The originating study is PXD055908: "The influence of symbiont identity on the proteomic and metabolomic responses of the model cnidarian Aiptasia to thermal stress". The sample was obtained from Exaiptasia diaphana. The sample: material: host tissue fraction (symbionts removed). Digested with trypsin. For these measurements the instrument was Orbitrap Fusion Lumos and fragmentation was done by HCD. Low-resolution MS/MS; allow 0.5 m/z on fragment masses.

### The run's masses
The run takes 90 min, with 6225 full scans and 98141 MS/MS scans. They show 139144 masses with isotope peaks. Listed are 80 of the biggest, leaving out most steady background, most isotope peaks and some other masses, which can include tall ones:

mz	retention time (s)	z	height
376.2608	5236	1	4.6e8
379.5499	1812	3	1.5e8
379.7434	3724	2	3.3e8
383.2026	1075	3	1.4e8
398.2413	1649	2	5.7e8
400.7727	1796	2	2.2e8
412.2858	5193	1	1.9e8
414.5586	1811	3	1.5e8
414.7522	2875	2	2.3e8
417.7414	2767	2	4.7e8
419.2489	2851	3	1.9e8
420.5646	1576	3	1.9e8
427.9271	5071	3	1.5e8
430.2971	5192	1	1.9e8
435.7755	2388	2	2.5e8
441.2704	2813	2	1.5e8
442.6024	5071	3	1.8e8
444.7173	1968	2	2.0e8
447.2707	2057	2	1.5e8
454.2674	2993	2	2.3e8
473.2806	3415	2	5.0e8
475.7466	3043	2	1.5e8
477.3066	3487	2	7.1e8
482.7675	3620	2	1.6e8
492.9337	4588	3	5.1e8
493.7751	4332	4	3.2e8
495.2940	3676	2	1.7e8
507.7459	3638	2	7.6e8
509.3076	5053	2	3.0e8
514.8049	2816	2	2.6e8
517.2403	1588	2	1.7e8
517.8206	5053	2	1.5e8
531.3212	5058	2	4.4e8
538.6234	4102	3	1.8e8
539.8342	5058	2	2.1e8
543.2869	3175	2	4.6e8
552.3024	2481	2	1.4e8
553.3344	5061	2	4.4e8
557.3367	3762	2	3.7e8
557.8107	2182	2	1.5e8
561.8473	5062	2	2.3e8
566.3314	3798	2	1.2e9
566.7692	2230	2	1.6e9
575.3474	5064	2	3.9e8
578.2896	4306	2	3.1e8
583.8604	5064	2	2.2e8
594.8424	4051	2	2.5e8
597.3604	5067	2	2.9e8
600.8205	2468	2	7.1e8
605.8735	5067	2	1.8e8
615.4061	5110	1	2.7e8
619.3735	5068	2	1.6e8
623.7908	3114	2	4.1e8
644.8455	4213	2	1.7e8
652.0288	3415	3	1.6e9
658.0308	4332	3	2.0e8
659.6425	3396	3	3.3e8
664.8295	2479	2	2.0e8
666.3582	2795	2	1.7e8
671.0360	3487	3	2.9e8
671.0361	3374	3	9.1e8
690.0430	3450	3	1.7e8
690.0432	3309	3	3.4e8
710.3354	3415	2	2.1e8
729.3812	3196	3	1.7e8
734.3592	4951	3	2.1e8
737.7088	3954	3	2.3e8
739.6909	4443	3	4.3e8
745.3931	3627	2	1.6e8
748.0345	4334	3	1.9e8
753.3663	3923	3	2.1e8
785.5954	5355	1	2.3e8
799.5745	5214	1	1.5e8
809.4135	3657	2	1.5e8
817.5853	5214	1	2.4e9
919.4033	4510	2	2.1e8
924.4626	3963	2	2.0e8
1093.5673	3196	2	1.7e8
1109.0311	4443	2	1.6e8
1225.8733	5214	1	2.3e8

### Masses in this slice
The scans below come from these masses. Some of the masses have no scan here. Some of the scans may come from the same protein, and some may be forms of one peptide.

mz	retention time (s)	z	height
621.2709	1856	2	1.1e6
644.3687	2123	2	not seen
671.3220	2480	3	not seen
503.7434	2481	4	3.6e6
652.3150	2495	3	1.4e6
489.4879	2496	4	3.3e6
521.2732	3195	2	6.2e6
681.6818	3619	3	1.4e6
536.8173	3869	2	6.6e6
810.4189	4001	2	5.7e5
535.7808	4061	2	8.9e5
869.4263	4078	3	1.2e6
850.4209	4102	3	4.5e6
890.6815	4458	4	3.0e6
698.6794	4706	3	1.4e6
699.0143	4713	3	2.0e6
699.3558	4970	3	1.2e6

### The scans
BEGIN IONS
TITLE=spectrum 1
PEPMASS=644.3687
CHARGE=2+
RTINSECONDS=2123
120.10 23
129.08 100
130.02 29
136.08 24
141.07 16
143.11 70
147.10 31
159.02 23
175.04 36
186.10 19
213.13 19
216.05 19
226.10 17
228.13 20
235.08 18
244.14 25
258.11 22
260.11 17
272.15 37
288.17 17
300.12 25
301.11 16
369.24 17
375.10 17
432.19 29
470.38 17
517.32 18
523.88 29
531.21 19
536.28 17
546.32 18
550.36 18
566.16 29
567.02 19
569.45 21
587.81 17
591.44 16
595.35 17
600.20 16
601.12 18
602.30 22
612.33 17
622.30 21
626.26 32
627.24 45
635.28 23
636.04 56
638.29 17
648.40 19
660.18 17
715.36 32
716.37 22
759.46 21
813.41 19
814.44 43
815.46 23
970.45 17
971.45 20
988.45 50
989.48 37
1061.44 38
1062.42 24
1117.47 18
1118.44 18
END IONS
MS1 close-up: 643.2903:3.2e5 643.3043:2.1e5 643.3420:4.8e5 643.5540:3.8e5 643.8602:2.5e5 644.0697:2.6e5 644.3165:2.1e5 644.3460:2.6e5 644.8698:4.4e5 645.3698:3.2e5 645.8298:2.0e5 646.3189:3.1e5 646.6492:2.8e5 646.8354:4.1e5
Sequence: TSEGVVLAVEKR
How sure: 0.99
Alternative assignments: nothing close
Fragment ions: y1 = 175.04, b3-H2O = 300.12, b4 = 375.10, y3 = 432.19, y4 = 531.21, y10++ = 550.36, y5 = 602.30, parent-H2O++ = 635.28, y6 = 715.36, y7 = 814.44, y7 13C = 815.46, y9 = 970.45

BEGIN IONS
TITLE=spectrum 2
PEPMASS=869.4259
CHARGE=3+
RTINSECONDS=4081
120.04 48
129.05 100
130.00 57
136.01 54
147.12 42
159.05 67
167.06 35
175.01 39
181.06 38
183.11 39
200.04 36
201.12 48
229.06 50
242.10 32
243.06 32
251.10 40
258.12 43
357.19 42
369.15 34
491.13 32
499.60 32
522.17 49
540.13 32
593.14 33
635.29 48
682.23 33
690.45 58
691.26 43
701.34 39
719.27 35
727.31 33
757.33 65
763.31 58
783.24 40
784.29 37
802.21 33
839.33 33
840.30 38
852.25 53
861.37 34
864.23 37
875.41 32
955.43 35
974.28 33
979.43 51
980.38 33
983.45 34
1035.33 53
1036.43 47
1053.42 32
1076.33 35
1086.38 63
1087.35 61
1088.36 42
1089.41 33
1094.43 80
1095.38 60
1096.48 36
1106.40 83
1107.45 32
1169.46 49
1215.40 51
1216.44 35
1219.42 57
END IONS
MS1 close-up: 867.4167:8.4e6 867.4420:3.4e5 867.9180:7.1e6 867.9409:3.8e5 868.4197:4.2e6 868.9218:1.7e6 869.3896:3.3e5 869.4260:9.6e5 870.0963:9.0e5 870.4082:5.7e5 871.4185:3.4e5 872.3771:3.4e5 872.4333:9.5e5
Sequence: GGKPDGTLGPVDPTVESNYE[+57.0215]FLEK
How sure: 0.40
Alternative assignments: GGKPDGTLGPVDPTVESNYEFLE[+57.0215]K (prob. 0.30)
Too few site-determining ions to place the modification firmly.
Fragment ions, assuming the first: F immonium = 120.04, y1-H2O = 129.05, Y immonium = 136.01, y1 = 147.12, b3 = 243.06, b9 = 783.24, b18++ = 861.37, y14++ = 864.23, b11 = 979.43, b11 13C = 980.38, y19++ = 1076.33, y8 = 1086.38, b12 = 1094.43, b12 13C = 1095.38, y9 = 1215.40, y9 13C = 1216.44

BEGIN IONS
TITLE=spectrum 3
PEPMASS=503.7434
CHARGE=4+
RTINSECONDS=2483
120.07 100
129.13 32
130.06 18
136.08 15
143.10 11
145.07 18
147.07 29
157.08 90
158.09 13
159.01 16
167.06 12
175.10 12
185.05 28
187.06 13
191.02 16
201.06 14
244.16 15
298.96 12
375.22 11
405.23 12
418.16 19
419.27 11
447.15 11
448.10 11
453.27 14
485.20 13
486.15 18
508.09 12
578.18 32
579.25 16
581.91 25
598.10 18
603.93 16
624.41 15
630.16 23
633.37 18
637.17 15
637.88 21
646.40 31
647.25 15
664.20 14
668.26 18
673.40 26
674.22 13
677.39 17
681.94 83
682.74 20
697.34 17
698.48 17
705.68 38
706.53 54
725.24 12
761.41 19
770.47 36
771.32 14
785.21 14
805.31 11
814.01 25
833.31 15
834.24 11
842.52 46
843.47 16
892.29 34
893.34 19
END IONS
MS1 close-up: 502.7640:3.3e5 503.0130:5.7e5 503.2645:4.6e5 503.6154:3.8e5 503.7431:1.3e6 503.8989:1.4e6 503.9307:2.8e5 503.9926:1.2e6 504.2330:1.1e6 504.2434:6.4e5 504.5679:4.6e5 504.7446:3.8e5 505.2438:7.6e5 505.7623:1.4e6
Sequence: AIGSGSEGAQHALE[+57.0215]EAYHK
How sure: 0.50
Alternative assignments: AIGSGSEGAQH[+57.0215]ALEEAYHK (prob. 0.15); AIGSGSEGAQHALEE[+57.0215]AYHK (prob. 0.05)
Too few site-determining ions to place the modification firmly.
Fragment ions, assuming the first: y1-H2O = 129.13, Y immonium = 136.08, y1 = 147.07, a2 = 157.08, b2-H2O = 167.06, b2 = 185.05, y3 = 447.15, y9++ = 578.18, y11++ = 677.39, y12++ = 705.68, y13++ = 770.47, y14++ = 814.01, y6 = 833.31, y15++ = 842.52

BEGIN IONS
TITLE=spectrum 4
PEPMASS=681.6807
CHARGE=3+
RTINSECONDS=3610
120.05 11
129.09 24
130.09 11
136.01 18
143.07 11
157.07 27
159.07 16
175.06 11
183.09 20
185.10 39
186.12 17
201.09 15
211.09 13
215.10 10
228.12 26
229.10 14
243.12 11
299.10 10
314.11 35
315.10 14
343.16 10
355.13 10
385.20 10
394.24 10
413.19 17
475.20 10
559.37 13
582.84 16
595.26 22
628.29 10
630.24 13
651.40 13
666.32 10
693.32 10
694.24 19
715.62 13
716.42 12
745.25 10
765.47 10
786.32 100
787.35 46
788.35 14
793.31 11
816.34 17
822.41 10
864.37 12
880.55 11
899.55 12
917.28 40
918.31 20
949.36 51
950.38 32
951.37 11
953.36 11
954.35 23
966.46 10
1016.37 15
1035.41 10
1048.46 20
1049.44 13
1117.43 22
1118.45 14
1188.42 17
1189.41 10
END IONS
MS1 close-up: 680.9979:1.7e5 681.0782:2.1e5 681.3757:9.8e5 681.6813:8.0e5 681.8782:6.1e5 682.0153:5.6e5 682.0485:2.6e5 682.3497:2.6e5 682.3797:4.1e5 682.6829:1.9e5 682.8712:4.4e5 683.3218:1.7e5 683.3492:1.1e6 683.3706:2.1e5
Sequence: LNATNVELATVTADNH[+57.0215]FR
How sure: 0.70
Alternative assignments: nothing close
Fragment ions: F immonium = 120.05, y1-H2O = 157.07, y1 = 175.06, b2-NH3 = 211.09, b2 = 228.12, b3 = 299.10, y9++ = 559.37, b6-H2O or y10++ = 595.26, y4 = 630.24, y11++ = 651.40, y12++ = 715.62, y5 = 745.25, y13++ = 765.47, y6 = 816.34, y14++ = 822.41, y7 = 917.28, y7 13C = 918.31, y8 = 1016.37, y9 = 1117.43, y9 13C = 1118.45, y10 = 1188.42, y10 13C = 1189.41

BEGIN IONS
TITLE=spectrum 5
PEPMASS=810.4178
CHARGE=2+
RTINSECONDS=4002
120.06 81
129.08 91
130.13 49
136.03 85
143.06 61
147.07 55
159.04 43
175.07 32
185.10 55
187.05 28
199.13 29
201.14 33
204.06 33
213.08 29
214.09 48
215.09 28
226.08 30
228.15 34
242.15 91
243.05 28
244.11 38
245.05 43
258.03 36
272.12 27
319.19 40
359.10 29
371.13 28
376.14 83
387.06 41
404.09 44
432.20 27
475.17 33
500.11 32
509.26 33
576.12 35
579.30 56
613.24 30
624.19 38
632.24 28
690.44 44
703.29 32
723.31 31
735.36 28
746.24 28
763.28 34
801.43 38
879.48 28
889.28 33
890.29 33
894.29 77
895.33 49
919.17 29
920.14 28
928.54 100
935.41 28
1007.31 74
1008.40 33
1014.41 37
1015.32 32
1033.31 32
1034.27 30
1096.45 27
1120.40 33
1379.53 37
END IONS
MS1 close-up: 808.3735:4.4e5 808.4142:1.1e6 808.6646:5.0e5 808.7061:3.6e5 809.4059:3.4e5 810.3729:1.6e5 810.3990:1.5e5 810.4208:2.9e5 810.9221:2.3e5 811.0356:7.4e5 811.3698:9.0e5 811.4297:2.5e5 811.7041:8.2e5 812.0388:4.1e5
Sequence: LQEELLGNVDTNFK
How sure: 0.99
Alternative assignments: nothing close
Fragment ions: F immonium = 120.06, y1-H2O = 129.08, y1 = 147.07, a2 = 214.09, b2 = 242.15, b3 = 371.13, b4 = 500.11, y4 = 509.26, b5 = 613.24, y5 = 624.19, y6 = 723.31, parent-H2O++ = 801.43, b8-H2O = 879.48, y8 = 894.29, y8 13C = 895.33, y9 = 1007.31, y9 13C = 1008.40, y10 = 1120.40

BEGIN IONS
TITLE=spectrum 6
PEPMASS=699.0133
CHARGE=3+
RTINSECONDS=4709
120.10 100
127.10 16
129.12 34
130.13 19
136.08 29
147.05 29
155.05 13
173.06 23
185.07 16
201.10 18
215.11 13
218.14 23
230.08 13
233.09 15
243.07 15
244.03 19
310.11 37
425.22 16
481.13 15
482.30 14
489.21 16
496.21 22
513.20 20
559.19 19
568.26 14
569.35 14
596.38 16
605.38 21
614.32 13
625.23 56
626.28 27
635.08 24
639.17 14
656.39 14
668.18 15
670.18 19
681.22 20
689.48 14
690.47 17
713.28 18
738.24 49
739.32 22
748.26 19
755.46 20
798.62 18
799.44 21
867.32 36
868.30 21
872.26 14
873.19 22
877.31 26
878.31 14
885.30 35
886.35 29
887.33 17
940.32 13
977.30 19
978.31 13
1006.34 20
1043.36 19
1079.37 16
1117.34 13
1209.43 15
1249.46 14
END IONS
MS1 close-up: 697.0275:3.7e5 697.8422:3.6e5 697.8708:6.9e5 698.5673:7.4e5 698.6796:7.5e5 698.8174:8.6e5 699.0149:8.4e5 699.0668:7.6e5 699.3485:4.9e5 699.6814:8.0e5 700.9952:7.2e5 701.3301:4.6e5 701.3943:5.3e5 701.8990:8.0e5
Sequence: GPSLFHLDPSGTFIEYDAK selected as M+1
How sure: 0.99
Alternative assignments: nothing close
Fragment ions: F immonium = 120.10, a2 = 127.10, y1-H2O = 129.12, Y immonium = 136.08, y1 = 147.05, b2 = 155.05, y2-NH3 = 201.10, y2 = 218.14, y4 = 496.21, b12-H2O++ = 596.38, b12++ or y11-H2O++ = 605.38, y11++ = 614.32, y5 = 625.23, y5 13C = 626.28, b6 = 639.17, y6 = 738.24, y6 13C = 739.32, b8 = 867.32, b8 13C = 868.30, y7 = 885.30, y9 = 1043.36

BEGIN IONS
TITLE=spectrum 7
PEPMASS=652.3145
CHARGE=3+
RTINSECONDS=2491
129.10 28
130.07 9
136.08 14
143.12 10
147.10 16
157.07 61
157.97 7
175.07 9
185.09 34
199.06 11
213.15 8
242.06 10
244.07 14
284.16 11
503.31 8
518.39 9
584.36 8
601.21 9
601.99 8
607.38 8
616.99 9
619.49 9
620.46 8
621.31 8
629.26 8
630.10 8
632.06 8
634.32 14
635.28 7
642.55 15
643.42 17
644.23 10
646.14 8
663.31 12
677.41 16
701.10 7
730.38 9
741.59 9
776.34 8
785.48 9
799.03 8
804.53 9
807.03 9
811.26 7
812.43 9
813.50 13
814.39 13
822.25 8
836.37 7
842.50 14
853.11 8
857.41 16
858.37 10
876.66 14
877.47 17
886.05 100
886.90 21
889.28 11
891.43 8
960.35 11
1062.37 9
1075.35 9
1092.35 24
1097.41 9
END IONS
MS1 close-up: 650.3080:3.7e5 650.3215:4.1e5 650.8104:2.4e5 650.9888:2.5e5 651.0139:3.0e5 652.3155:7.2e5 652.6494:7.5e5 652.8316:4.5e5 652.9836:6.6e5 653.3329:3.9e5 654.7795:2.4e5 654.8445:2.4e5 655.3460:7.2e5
Sequence: AIGSGSEGAQHALEEAYHK
How sure: 0.99
Alternative assignments: nothing close
Fragment ions: y1-H2O = 129.10, Y immonium = 136.08, y1 = 147.10, a2 = 157.07, b2 = 185.09, b3 = 242.06, y2 = 284.16, b7-H2O = 584.36, y5-H2O = 629.26, y12++ = 677.41, b9 = 730.38, y6 = 776.34, y14++ = 785.48, b17++ = 836.37, y16++ = 857.41, y17++ = 886.05, y7 = 889.28, y8 = 960.35, y9 = 1097.41

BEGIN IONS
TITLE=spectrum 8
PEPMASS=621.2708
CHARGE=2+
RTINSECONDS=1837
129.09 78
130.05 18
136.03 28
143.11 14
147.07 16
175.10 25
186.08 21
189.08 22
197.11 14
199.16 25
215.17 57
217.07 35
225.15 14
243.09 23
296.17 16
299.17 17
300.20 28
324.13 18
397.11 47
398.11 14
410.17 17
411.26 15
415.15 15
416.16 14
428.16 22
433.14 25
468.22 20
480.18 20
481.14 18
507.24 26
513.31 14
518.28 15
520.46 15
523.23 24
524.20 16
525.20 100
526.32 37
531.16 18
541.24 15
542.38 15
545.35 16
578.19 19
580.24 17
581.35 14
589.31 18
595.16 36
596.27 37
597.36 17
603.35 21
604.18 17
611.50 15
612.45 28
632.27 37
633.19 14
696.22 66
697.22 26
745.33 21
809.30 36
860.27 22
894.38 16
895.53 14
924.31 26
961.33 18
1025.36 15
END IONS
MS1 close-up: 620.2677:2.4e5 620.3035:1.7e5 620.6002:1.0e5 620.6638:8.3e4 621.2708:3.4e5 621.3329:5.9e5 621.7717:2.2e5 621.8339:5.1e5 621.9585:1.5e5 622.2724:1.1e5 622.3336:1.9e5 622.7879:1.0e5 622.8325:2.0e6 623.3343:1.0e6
Sequence: DTTDLTDASM[+15.9949]R
How sure: 0.99
Alternative assignments: nothing close
Fragment ions: y1 = 175.10, a2 = 189.08, b2 = 217.07, b4-H2O = 415.15, b4 = 433.14, y4 = 480.18, y9++ = 513.31, y5-NH3 = 578.19, y5 = 595.16, parent-H2O++ = 612.45, y6 = 696.22, y6 13C = 697.22, y7 = 809.30, y8 = 924.31, y9 = 1025.36

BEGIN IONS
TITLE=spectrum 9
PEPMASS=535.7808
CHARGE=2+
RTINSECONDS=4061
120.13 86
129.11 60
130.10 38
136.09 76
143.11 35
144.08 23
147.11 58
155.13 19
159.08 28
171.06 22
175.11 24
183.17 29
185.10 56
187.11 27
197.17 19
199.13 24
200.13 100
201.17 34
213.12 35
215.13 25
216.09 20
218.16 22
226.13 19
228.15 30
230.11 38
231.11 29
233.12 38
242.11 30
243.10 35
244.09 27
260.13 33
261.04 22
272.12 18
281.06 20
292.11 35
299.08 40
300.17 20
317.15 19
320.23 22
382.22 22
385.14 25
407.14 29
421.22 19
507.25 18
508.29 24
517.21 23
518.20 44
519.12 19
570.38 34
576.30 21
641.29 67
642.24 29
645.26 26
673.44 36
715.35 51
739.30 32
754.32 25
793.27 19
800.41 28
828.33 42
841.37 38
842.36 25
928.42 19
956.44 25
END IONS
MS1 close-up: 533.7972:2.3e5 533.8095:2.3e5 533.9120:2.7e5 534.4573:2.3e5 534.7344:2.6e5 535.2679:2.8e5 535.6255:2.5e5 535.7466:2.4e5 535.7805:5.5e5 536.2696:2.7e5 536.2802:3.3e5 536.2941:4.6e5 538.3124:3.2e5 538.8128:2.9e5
Sequence: DNSLAYFIK
How sure: 0.99
Alternative assignments: nothing close
Fragment ions: F immonium = 120.13, y1-H2O = 129.11, Y immonium = 136.09, y1 = 147.11, b2-NH3 = 213.12, b2 = 230.11, y2-H2O = 242.11, y2 = 260.13, b3-H2O = 299.08, b3 = 317.15, y3 = 407.14, y7++ = 421.22, y4 = 570.38, y5 = 641.29, y5 13C = 642.24, y6 = 754.32, b7-H2O = 793.27, y7 = 841.37, y7 13C = 842.36

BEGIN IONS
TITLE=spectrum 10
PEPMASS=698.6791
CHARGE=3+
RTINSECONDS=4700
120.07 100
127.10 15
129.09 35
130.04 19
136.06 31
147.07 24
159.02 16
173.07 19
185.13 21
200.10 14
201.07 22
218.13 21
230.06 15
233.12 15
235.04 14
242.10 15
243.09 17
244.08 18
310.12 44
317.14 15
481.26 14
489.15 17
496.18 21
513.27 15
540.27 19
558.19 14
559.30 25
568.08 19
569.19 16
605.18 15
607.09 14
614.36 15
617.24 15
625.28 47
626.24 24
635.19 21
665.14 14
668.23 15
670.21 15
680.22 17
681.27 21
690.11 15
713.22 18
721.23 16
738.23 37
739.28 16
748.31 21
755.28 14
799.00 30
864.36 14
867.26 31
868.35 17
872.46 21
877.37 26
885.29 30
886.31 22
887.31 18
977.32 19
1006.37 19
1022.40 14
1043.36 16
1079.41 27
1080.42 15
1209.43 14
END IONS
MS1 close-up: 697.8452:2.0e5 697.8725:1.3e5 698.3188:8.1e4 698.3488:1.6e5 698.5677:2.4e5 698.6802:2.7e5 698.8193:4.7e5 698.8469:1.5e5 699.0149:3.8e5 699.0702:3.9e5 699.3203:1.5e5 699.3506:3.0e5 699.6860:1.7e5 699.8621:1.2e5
Sequence: GPSLFHLDPSGTFIEYDAK
How sure: 0.99
Alternative assignments: nothing close
Fragment ions: F immonium = 120.07, a2 = 127.10, y1-H2O = 129.09, Y immonium = 136.06, y1 = 147.07, y2-H2O = 200.10, y2-NH3 = 201.07, y2 = 218.13, b3 = 242.10, y4 = 496.18, b12++ or y11-H2O++ = 605.18, y11++ = 614.36, y5 = 625.28, y5 13C = 626.24, y6-NH3 = 721.23, y6 = 738.23, y6 13C = 739.28, b8 = 867.26, b8 13C = 868.35, b16-H2O++ = 872.46, y7 = 885.29, y9 = 1043.36

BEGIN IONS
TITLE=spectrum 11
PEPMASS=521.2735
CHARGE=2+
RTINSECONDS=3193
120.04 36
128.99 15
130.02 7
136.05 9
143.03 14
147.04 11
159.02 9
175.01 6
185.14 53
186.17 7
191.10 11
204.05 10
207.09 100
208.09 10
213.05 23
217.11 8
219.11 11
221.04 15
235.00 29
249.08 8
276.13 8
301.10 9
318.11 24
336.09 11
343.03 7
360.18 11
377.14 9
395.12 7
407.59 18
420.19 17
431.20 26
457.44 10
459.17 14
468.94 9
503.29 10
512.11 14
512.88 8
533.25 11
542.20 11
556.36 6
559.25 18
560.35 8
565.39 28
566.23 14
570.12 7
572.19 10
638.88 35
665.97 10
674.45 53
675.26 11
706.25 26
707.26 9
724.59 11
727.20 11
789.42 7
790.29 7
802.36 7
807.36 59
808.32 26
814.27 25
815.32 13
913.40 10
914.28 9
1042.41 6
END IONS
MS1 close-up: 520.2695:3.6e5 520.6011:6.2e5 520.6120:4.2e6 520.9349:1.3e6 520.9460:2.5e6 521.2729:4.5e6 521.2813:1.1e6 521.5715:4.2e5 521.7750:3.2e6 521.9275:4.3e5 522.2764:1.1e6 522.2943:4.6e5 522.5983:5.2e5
Sequence: SFTFQINGK
How sure: 0.99
Alternative assignments: nothing close
Fragment ions: F immonium = 120.04, y1-H2O = 128.99, y1 = 147.04, y2 = 204.05, a2 = 207.09, b2-H2O = 217.11, b2 = 235.00, y3-NH3 = 301.10, y3 or b3-H2O = 318.11, b3 = 336.09, y7-H2O++ = 395.12, y4 = 431.20, parent-H2O++ = 512.11, y5-NH3 = 542.20, y5 = 559.25, y5 13C = 560.35, y6 or b6-H2O = 706.25, y7-H2O = 789.42, y7 = 807.36, y7 13C = 808.32

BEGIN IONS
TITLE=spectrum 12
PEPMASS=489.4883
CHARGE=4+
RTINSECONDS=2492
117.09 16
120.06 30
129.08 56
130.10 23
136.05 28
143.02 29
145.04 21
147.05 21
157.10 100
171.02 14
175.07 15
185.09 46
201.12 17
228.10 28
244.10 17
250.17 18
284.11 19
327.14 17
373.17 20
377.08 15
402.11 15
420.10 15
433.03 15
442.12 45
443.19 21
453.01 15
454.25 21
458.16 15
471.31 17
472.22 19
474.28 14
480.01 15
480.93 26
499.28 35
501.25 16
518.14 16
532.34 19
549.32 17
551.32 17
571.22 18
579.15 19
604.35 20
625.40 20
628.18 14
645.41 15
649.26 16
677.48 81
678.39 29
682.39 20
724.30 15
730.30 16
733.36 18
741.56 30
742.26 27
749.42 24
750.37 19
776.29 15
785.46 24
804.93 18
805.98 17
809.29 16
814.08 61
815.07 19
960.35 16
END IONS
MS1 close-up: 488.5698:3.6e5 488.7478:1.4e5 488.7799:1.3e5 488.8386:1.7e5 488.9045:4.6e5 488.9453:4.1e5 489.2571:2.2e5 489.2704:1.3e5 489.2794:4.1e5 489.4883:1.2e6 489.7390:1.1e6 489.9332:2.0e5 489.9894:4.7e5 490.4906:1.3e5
The same neutral mass as scan 7, at another charge and at about the same time. Shared peaks include that scan's b2, b9, y1, y2, y6, y8, y12++ and y14++.
Sequence: AIGSGSEGAQHALEEAYHK
How sure: 0.99
Alternative assignments: nothing close
Fragment ions: y1-H2O = 129.08, Y immonium = 136.05, y1 = 147.05, a2 = 157.10, b2 = 185.09, y2 = 284.11, y8++ = 480.93, y4-NH3 = 501.25, y4 = 518.14, y9++ = 549.32, y12++ = 677.48, b9 = 730.30, y6 = 776.29, y14++ = 785.46, y15++ = 814.08, y8 = 960.35

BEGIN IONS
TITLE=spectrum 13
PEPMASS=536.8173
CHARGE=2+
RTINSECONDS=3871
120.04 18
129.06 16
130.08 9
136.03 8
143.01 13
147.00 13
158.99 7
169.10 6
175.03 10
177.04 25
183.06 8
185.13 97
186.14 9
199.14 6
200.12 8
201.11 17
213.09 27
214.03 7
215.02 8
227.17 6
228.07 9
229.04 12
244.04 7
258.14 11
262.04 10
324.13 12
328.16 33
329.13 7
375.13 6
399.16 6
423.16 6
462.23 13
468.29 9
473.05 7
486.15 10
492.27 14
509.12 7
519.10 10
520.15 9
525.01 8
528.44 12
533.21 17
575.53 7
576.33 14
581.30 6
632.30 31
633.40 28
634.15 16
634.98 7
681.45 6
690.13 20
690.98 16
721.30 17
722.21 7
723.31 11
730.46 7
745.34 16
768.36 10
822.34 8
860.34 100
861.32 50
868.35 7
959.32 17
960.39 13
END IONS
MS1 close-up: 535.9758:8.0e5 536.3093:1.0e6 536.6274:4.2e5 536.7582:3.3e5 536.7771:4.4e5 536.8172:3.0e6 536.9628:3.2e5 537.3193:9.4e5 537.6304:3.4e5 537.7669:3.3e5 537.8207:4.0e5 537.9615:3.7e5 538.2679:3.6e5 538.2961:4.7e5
Sequence: LVDIVASLDK
How sure: 0.99
Alternative assignments: nothing close
Fragment ions: y1-H2O = 129.06, y1 = 147.00, a2 = 185.13, b2 = 213.09, y2-H2O = 244.04, y2 = 262.04, b3 = 328.16, y3 = 375.13, b4-H2O = 423.16, y4 = 462.23, y5 = 533.21, y6 = 632.30, y7 = 745.34, y8 = 860.34, y8 13C = 861.32, y9 = 959.32, y9 13C = 960.39

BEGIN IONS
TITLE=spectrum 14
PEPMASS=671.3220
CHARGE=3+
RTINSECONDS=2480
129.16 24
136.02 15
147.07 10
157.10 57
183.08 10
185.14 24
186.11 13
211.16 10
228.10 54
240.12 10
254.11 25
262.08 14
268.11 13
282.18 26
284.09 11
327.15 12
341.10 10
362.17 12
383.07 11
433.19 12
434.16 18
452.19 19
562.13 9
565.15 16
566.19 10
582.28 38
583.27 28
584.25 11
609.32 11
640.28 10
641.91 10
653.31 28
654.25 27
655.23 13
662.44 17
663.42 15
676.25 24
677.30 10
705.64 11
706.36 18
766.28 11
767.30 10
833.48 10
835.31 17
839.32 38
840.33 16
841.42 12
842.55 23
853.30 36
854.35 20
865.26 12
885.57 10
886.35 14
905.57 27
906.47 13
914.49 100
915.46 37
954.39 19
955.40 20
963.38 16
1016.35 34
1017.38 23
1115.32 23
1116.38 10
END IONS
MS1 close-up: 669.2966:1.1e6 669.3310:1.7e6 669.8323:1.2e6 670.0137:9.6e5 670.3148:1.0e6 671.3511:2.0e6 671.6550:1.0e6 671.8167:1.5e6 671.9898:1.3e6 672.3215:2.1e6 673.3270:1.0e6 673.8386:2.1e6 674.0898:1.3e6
Sequence: AIGSGSEGAQHALEEAYH[+57.0215]K
How sure: 0.35
Alternative assignments: AIGSGSEGAQHALEE[+57.0215]AYHK (prob. 0.20); AIGSGSEGAQHALE[+57.0215]EAYHK (prob. 0.20)
Too few site-determining ions to place the modification firmly.
Fragment ions, assuming the first: y1-H2O = 129.16, Y immonium = 136.02, y1 = 147.07, a2 = 157.10, b2 = 185.14, y2 = 341.10, y11+++ = 452.19, y15+++ = 562.13, y10++ = 641.91, y6 = 833.48, y15++ = 842.55, y16++ = 886.35, y17++ = 914.49

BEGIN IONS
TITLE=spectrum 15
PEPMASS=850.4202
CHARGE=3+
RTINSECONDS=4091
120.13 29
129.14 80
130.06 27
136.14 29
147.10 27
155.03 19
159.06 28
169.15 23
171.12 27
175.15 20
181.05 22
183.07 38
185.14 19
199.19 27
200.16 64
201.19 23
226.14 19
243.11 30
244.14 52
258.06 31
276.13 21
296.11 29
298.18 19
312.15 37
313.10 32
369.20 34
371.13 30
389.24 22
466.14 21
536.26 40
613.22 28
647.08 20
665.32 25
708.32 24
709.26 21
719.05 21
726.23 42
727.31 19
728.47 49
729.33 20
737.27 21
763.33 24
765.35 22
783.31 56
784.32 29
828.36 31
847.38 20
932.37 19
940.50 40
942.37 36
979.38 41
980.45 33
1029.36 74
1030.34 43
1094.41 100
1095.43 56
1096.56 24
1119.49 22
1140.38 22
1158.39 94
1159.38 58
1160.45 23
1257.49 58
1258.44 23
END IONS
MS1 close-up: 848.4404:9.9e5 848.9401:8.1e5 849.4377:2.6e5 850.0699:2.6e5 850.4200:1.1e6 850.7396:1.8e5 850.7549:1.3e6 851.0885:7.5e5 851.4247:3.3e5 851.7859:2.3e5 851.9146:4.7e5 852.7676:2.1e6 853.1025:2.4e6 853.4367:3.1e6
Sequence: GGKPDGTLGPVDPTVESNYEFLEK
How sure: 0.99
Alternative assignments: nothing close
Fragment ions: y1 = 147.10, b3 = 243.11, y2 = 276.13, y3-H2O = 371.13, y3 = 389.24, y4 = 536.26, b7 = 613.22, y5 = 665.32, b8-H2O = 708.32, b8 = 726.23, b8 13C = 727.31, y12++ = 728.47, b9-H2O = 765.35, b9 = 783.31, b9 13C = 784.32, y6 = 828.36, y7 = 942.37, b11 = 979.38, y8 = 1029.36, y8 13C = 1030.34, b12 = 1094.41, b12 13C = 1095.43, y9-H2O = 1140.38, y9 = 1158.39, y9 13C = 1159.38, y10 = 1257.49, y10 13C = 1258.44

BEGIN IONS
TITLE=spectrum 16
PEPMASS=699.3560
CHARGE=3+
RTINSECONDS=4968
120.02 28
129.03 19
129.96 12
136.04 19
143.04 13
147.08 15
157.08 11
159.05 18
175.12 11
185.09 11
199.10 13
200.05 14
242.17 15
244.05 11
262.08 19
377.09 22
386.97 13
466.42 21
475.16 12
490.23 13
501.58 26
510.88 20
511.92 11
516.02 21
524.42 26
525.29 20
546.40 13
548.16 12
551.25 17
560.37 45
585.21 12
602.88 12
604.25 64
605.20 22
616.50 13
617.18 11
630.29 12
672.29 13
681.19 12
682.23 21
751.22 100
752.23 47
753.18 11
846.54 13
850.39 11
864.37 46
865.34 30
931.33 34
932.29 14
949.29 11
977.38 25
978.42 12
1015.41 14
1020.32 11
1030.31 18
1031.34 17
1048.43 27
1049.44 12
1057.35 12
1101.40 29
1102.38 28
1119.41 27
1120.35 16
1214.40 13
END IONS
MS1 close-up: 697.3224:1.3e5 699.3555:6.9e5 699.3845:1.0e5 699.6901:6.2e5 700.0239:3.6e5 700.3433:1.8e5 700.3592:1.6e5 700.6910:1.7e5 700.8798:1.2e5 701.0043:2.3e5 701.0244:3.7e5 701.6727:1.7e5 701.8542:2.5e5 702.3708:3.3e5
Sequence: EGAM[+15.9949]SRPFGVALLFGGIDDK
How sure: 0.99
Alternative assignments: nothing close
Fragment ions: F immonium = 120.02, y1-H2O = 129.03, y1 = 147.08, a2 = 159.05, y2-H2O = 244.05, y2 = 262.08, y3 = 377.09, b9++ = 475.16, y4 = 490.23, b11-H2O++ = 551.25, b11++ = 560.37, y12++ = 602.88, y6 = 604.25, y6 13C = 605.20, b6-H2O = 630.29, y7 = 751.22, y7 13C = 752.23, y16++ = 846.54, y8 = 864.37, y8 13C = 865.34, b9-H2O = 931.33, b9 = 949.29, y9 = 977.38, y9 13C = 978.42, b10 or y10 = 1048.43, b11-H2O = 1101.40, b11 = 1119.41, b11 13C = 1120.35

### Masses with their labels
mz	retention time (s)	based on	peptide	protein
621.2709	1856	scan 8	DTTDLTDASM[+15.9949]R	beta-N-acetylhexosaminidase (A0A913YHV9)
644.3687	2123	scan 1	TSEGVVLAVEKR	Proteasome subunit alpha type (A0A913XI69)
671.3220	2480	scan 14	AIGSGSEGAQHALEEAYH[+57.0215]K (only a guess)	Proteasome subunit alpha type (A0A913XI69), if the peptide is right
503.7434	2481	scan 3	AIGSGSEGAQHALE[+57.0215]EAYHK (uncertain)	Proteasome subunit alpha type (A0A913XI69), if the peptide is right
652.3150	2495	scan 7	AIGSGSEGAQHALEEAYHK	Proteasome subunit alpha type (A0A913XI69)
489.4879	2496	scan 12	AIGSGSEGAQHALEEAYHK	Proteasome subunit alpha type (A0A913XI69)
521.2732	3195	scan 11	SFTFQINGK	beta-N-acetylhexosaminidase (A0A913YHV9)
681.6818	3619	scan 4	LNATNVELATVTADNH[+57.0215]FR (uncertain)	Proteasome subunit alpha type (A0A913XI69), if the peptide is right
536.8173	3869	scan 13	LVDIVASLDK	beta-N-acetylhexosaminidase (A0A913YHV9)
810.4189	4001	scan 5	LQEELLGNVDTNFK	Uncharacterized protein (A0A913Y614)
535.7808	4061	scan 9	DNSLAYFIK	Arf-GAP with dual PH domain-containing protein 1-like (A0A913Y9P8)
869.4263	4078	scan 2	GGKPDGTLGPVDPTVESNYE[+57.0215]FLEK (only a guess)	beta-N-acetylhexosaminidase (A0A913YHV9), if the peptide is right
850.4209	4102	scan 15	GGKPDGTLGPVDPTVESNYEFLEK	beta-N-acetylhexosaminidase (A0A913YHV9)
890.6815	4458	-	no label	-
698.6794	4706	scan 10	GPSLFHLDPSGTFIEYDAK	Proteasome subunit alpha type (A0A913XI69)
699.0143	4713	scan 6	GPSLFHLDPSGTFIEYDAK selected as M+1	Proteasome subunit alpha type (A0A913XI69)
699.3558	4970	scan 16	EGAM[+15.9949]SRPFGVALLFGGIDDK	Proteasome subunit alpha type (A0A913XI69)

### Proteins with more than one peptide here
- Scans 1, 6, 7, 10, 12 and 16: 4 peptides of Proteasome subunit alpha type (A0A913XI69). These scans cover residues 42-53 and 130-187 of its 242 residues. Scans 3, 4 and 14 may belong here too.
- Scans 8, 11, 13 and 15: 4 peptides of beta-N-acetylhexosaminidase (A0A913YHV9). These scans cover residues 4-12, 176-199, 255-264 and 385-395 of its 405 residues. Scan 2 may belong here too.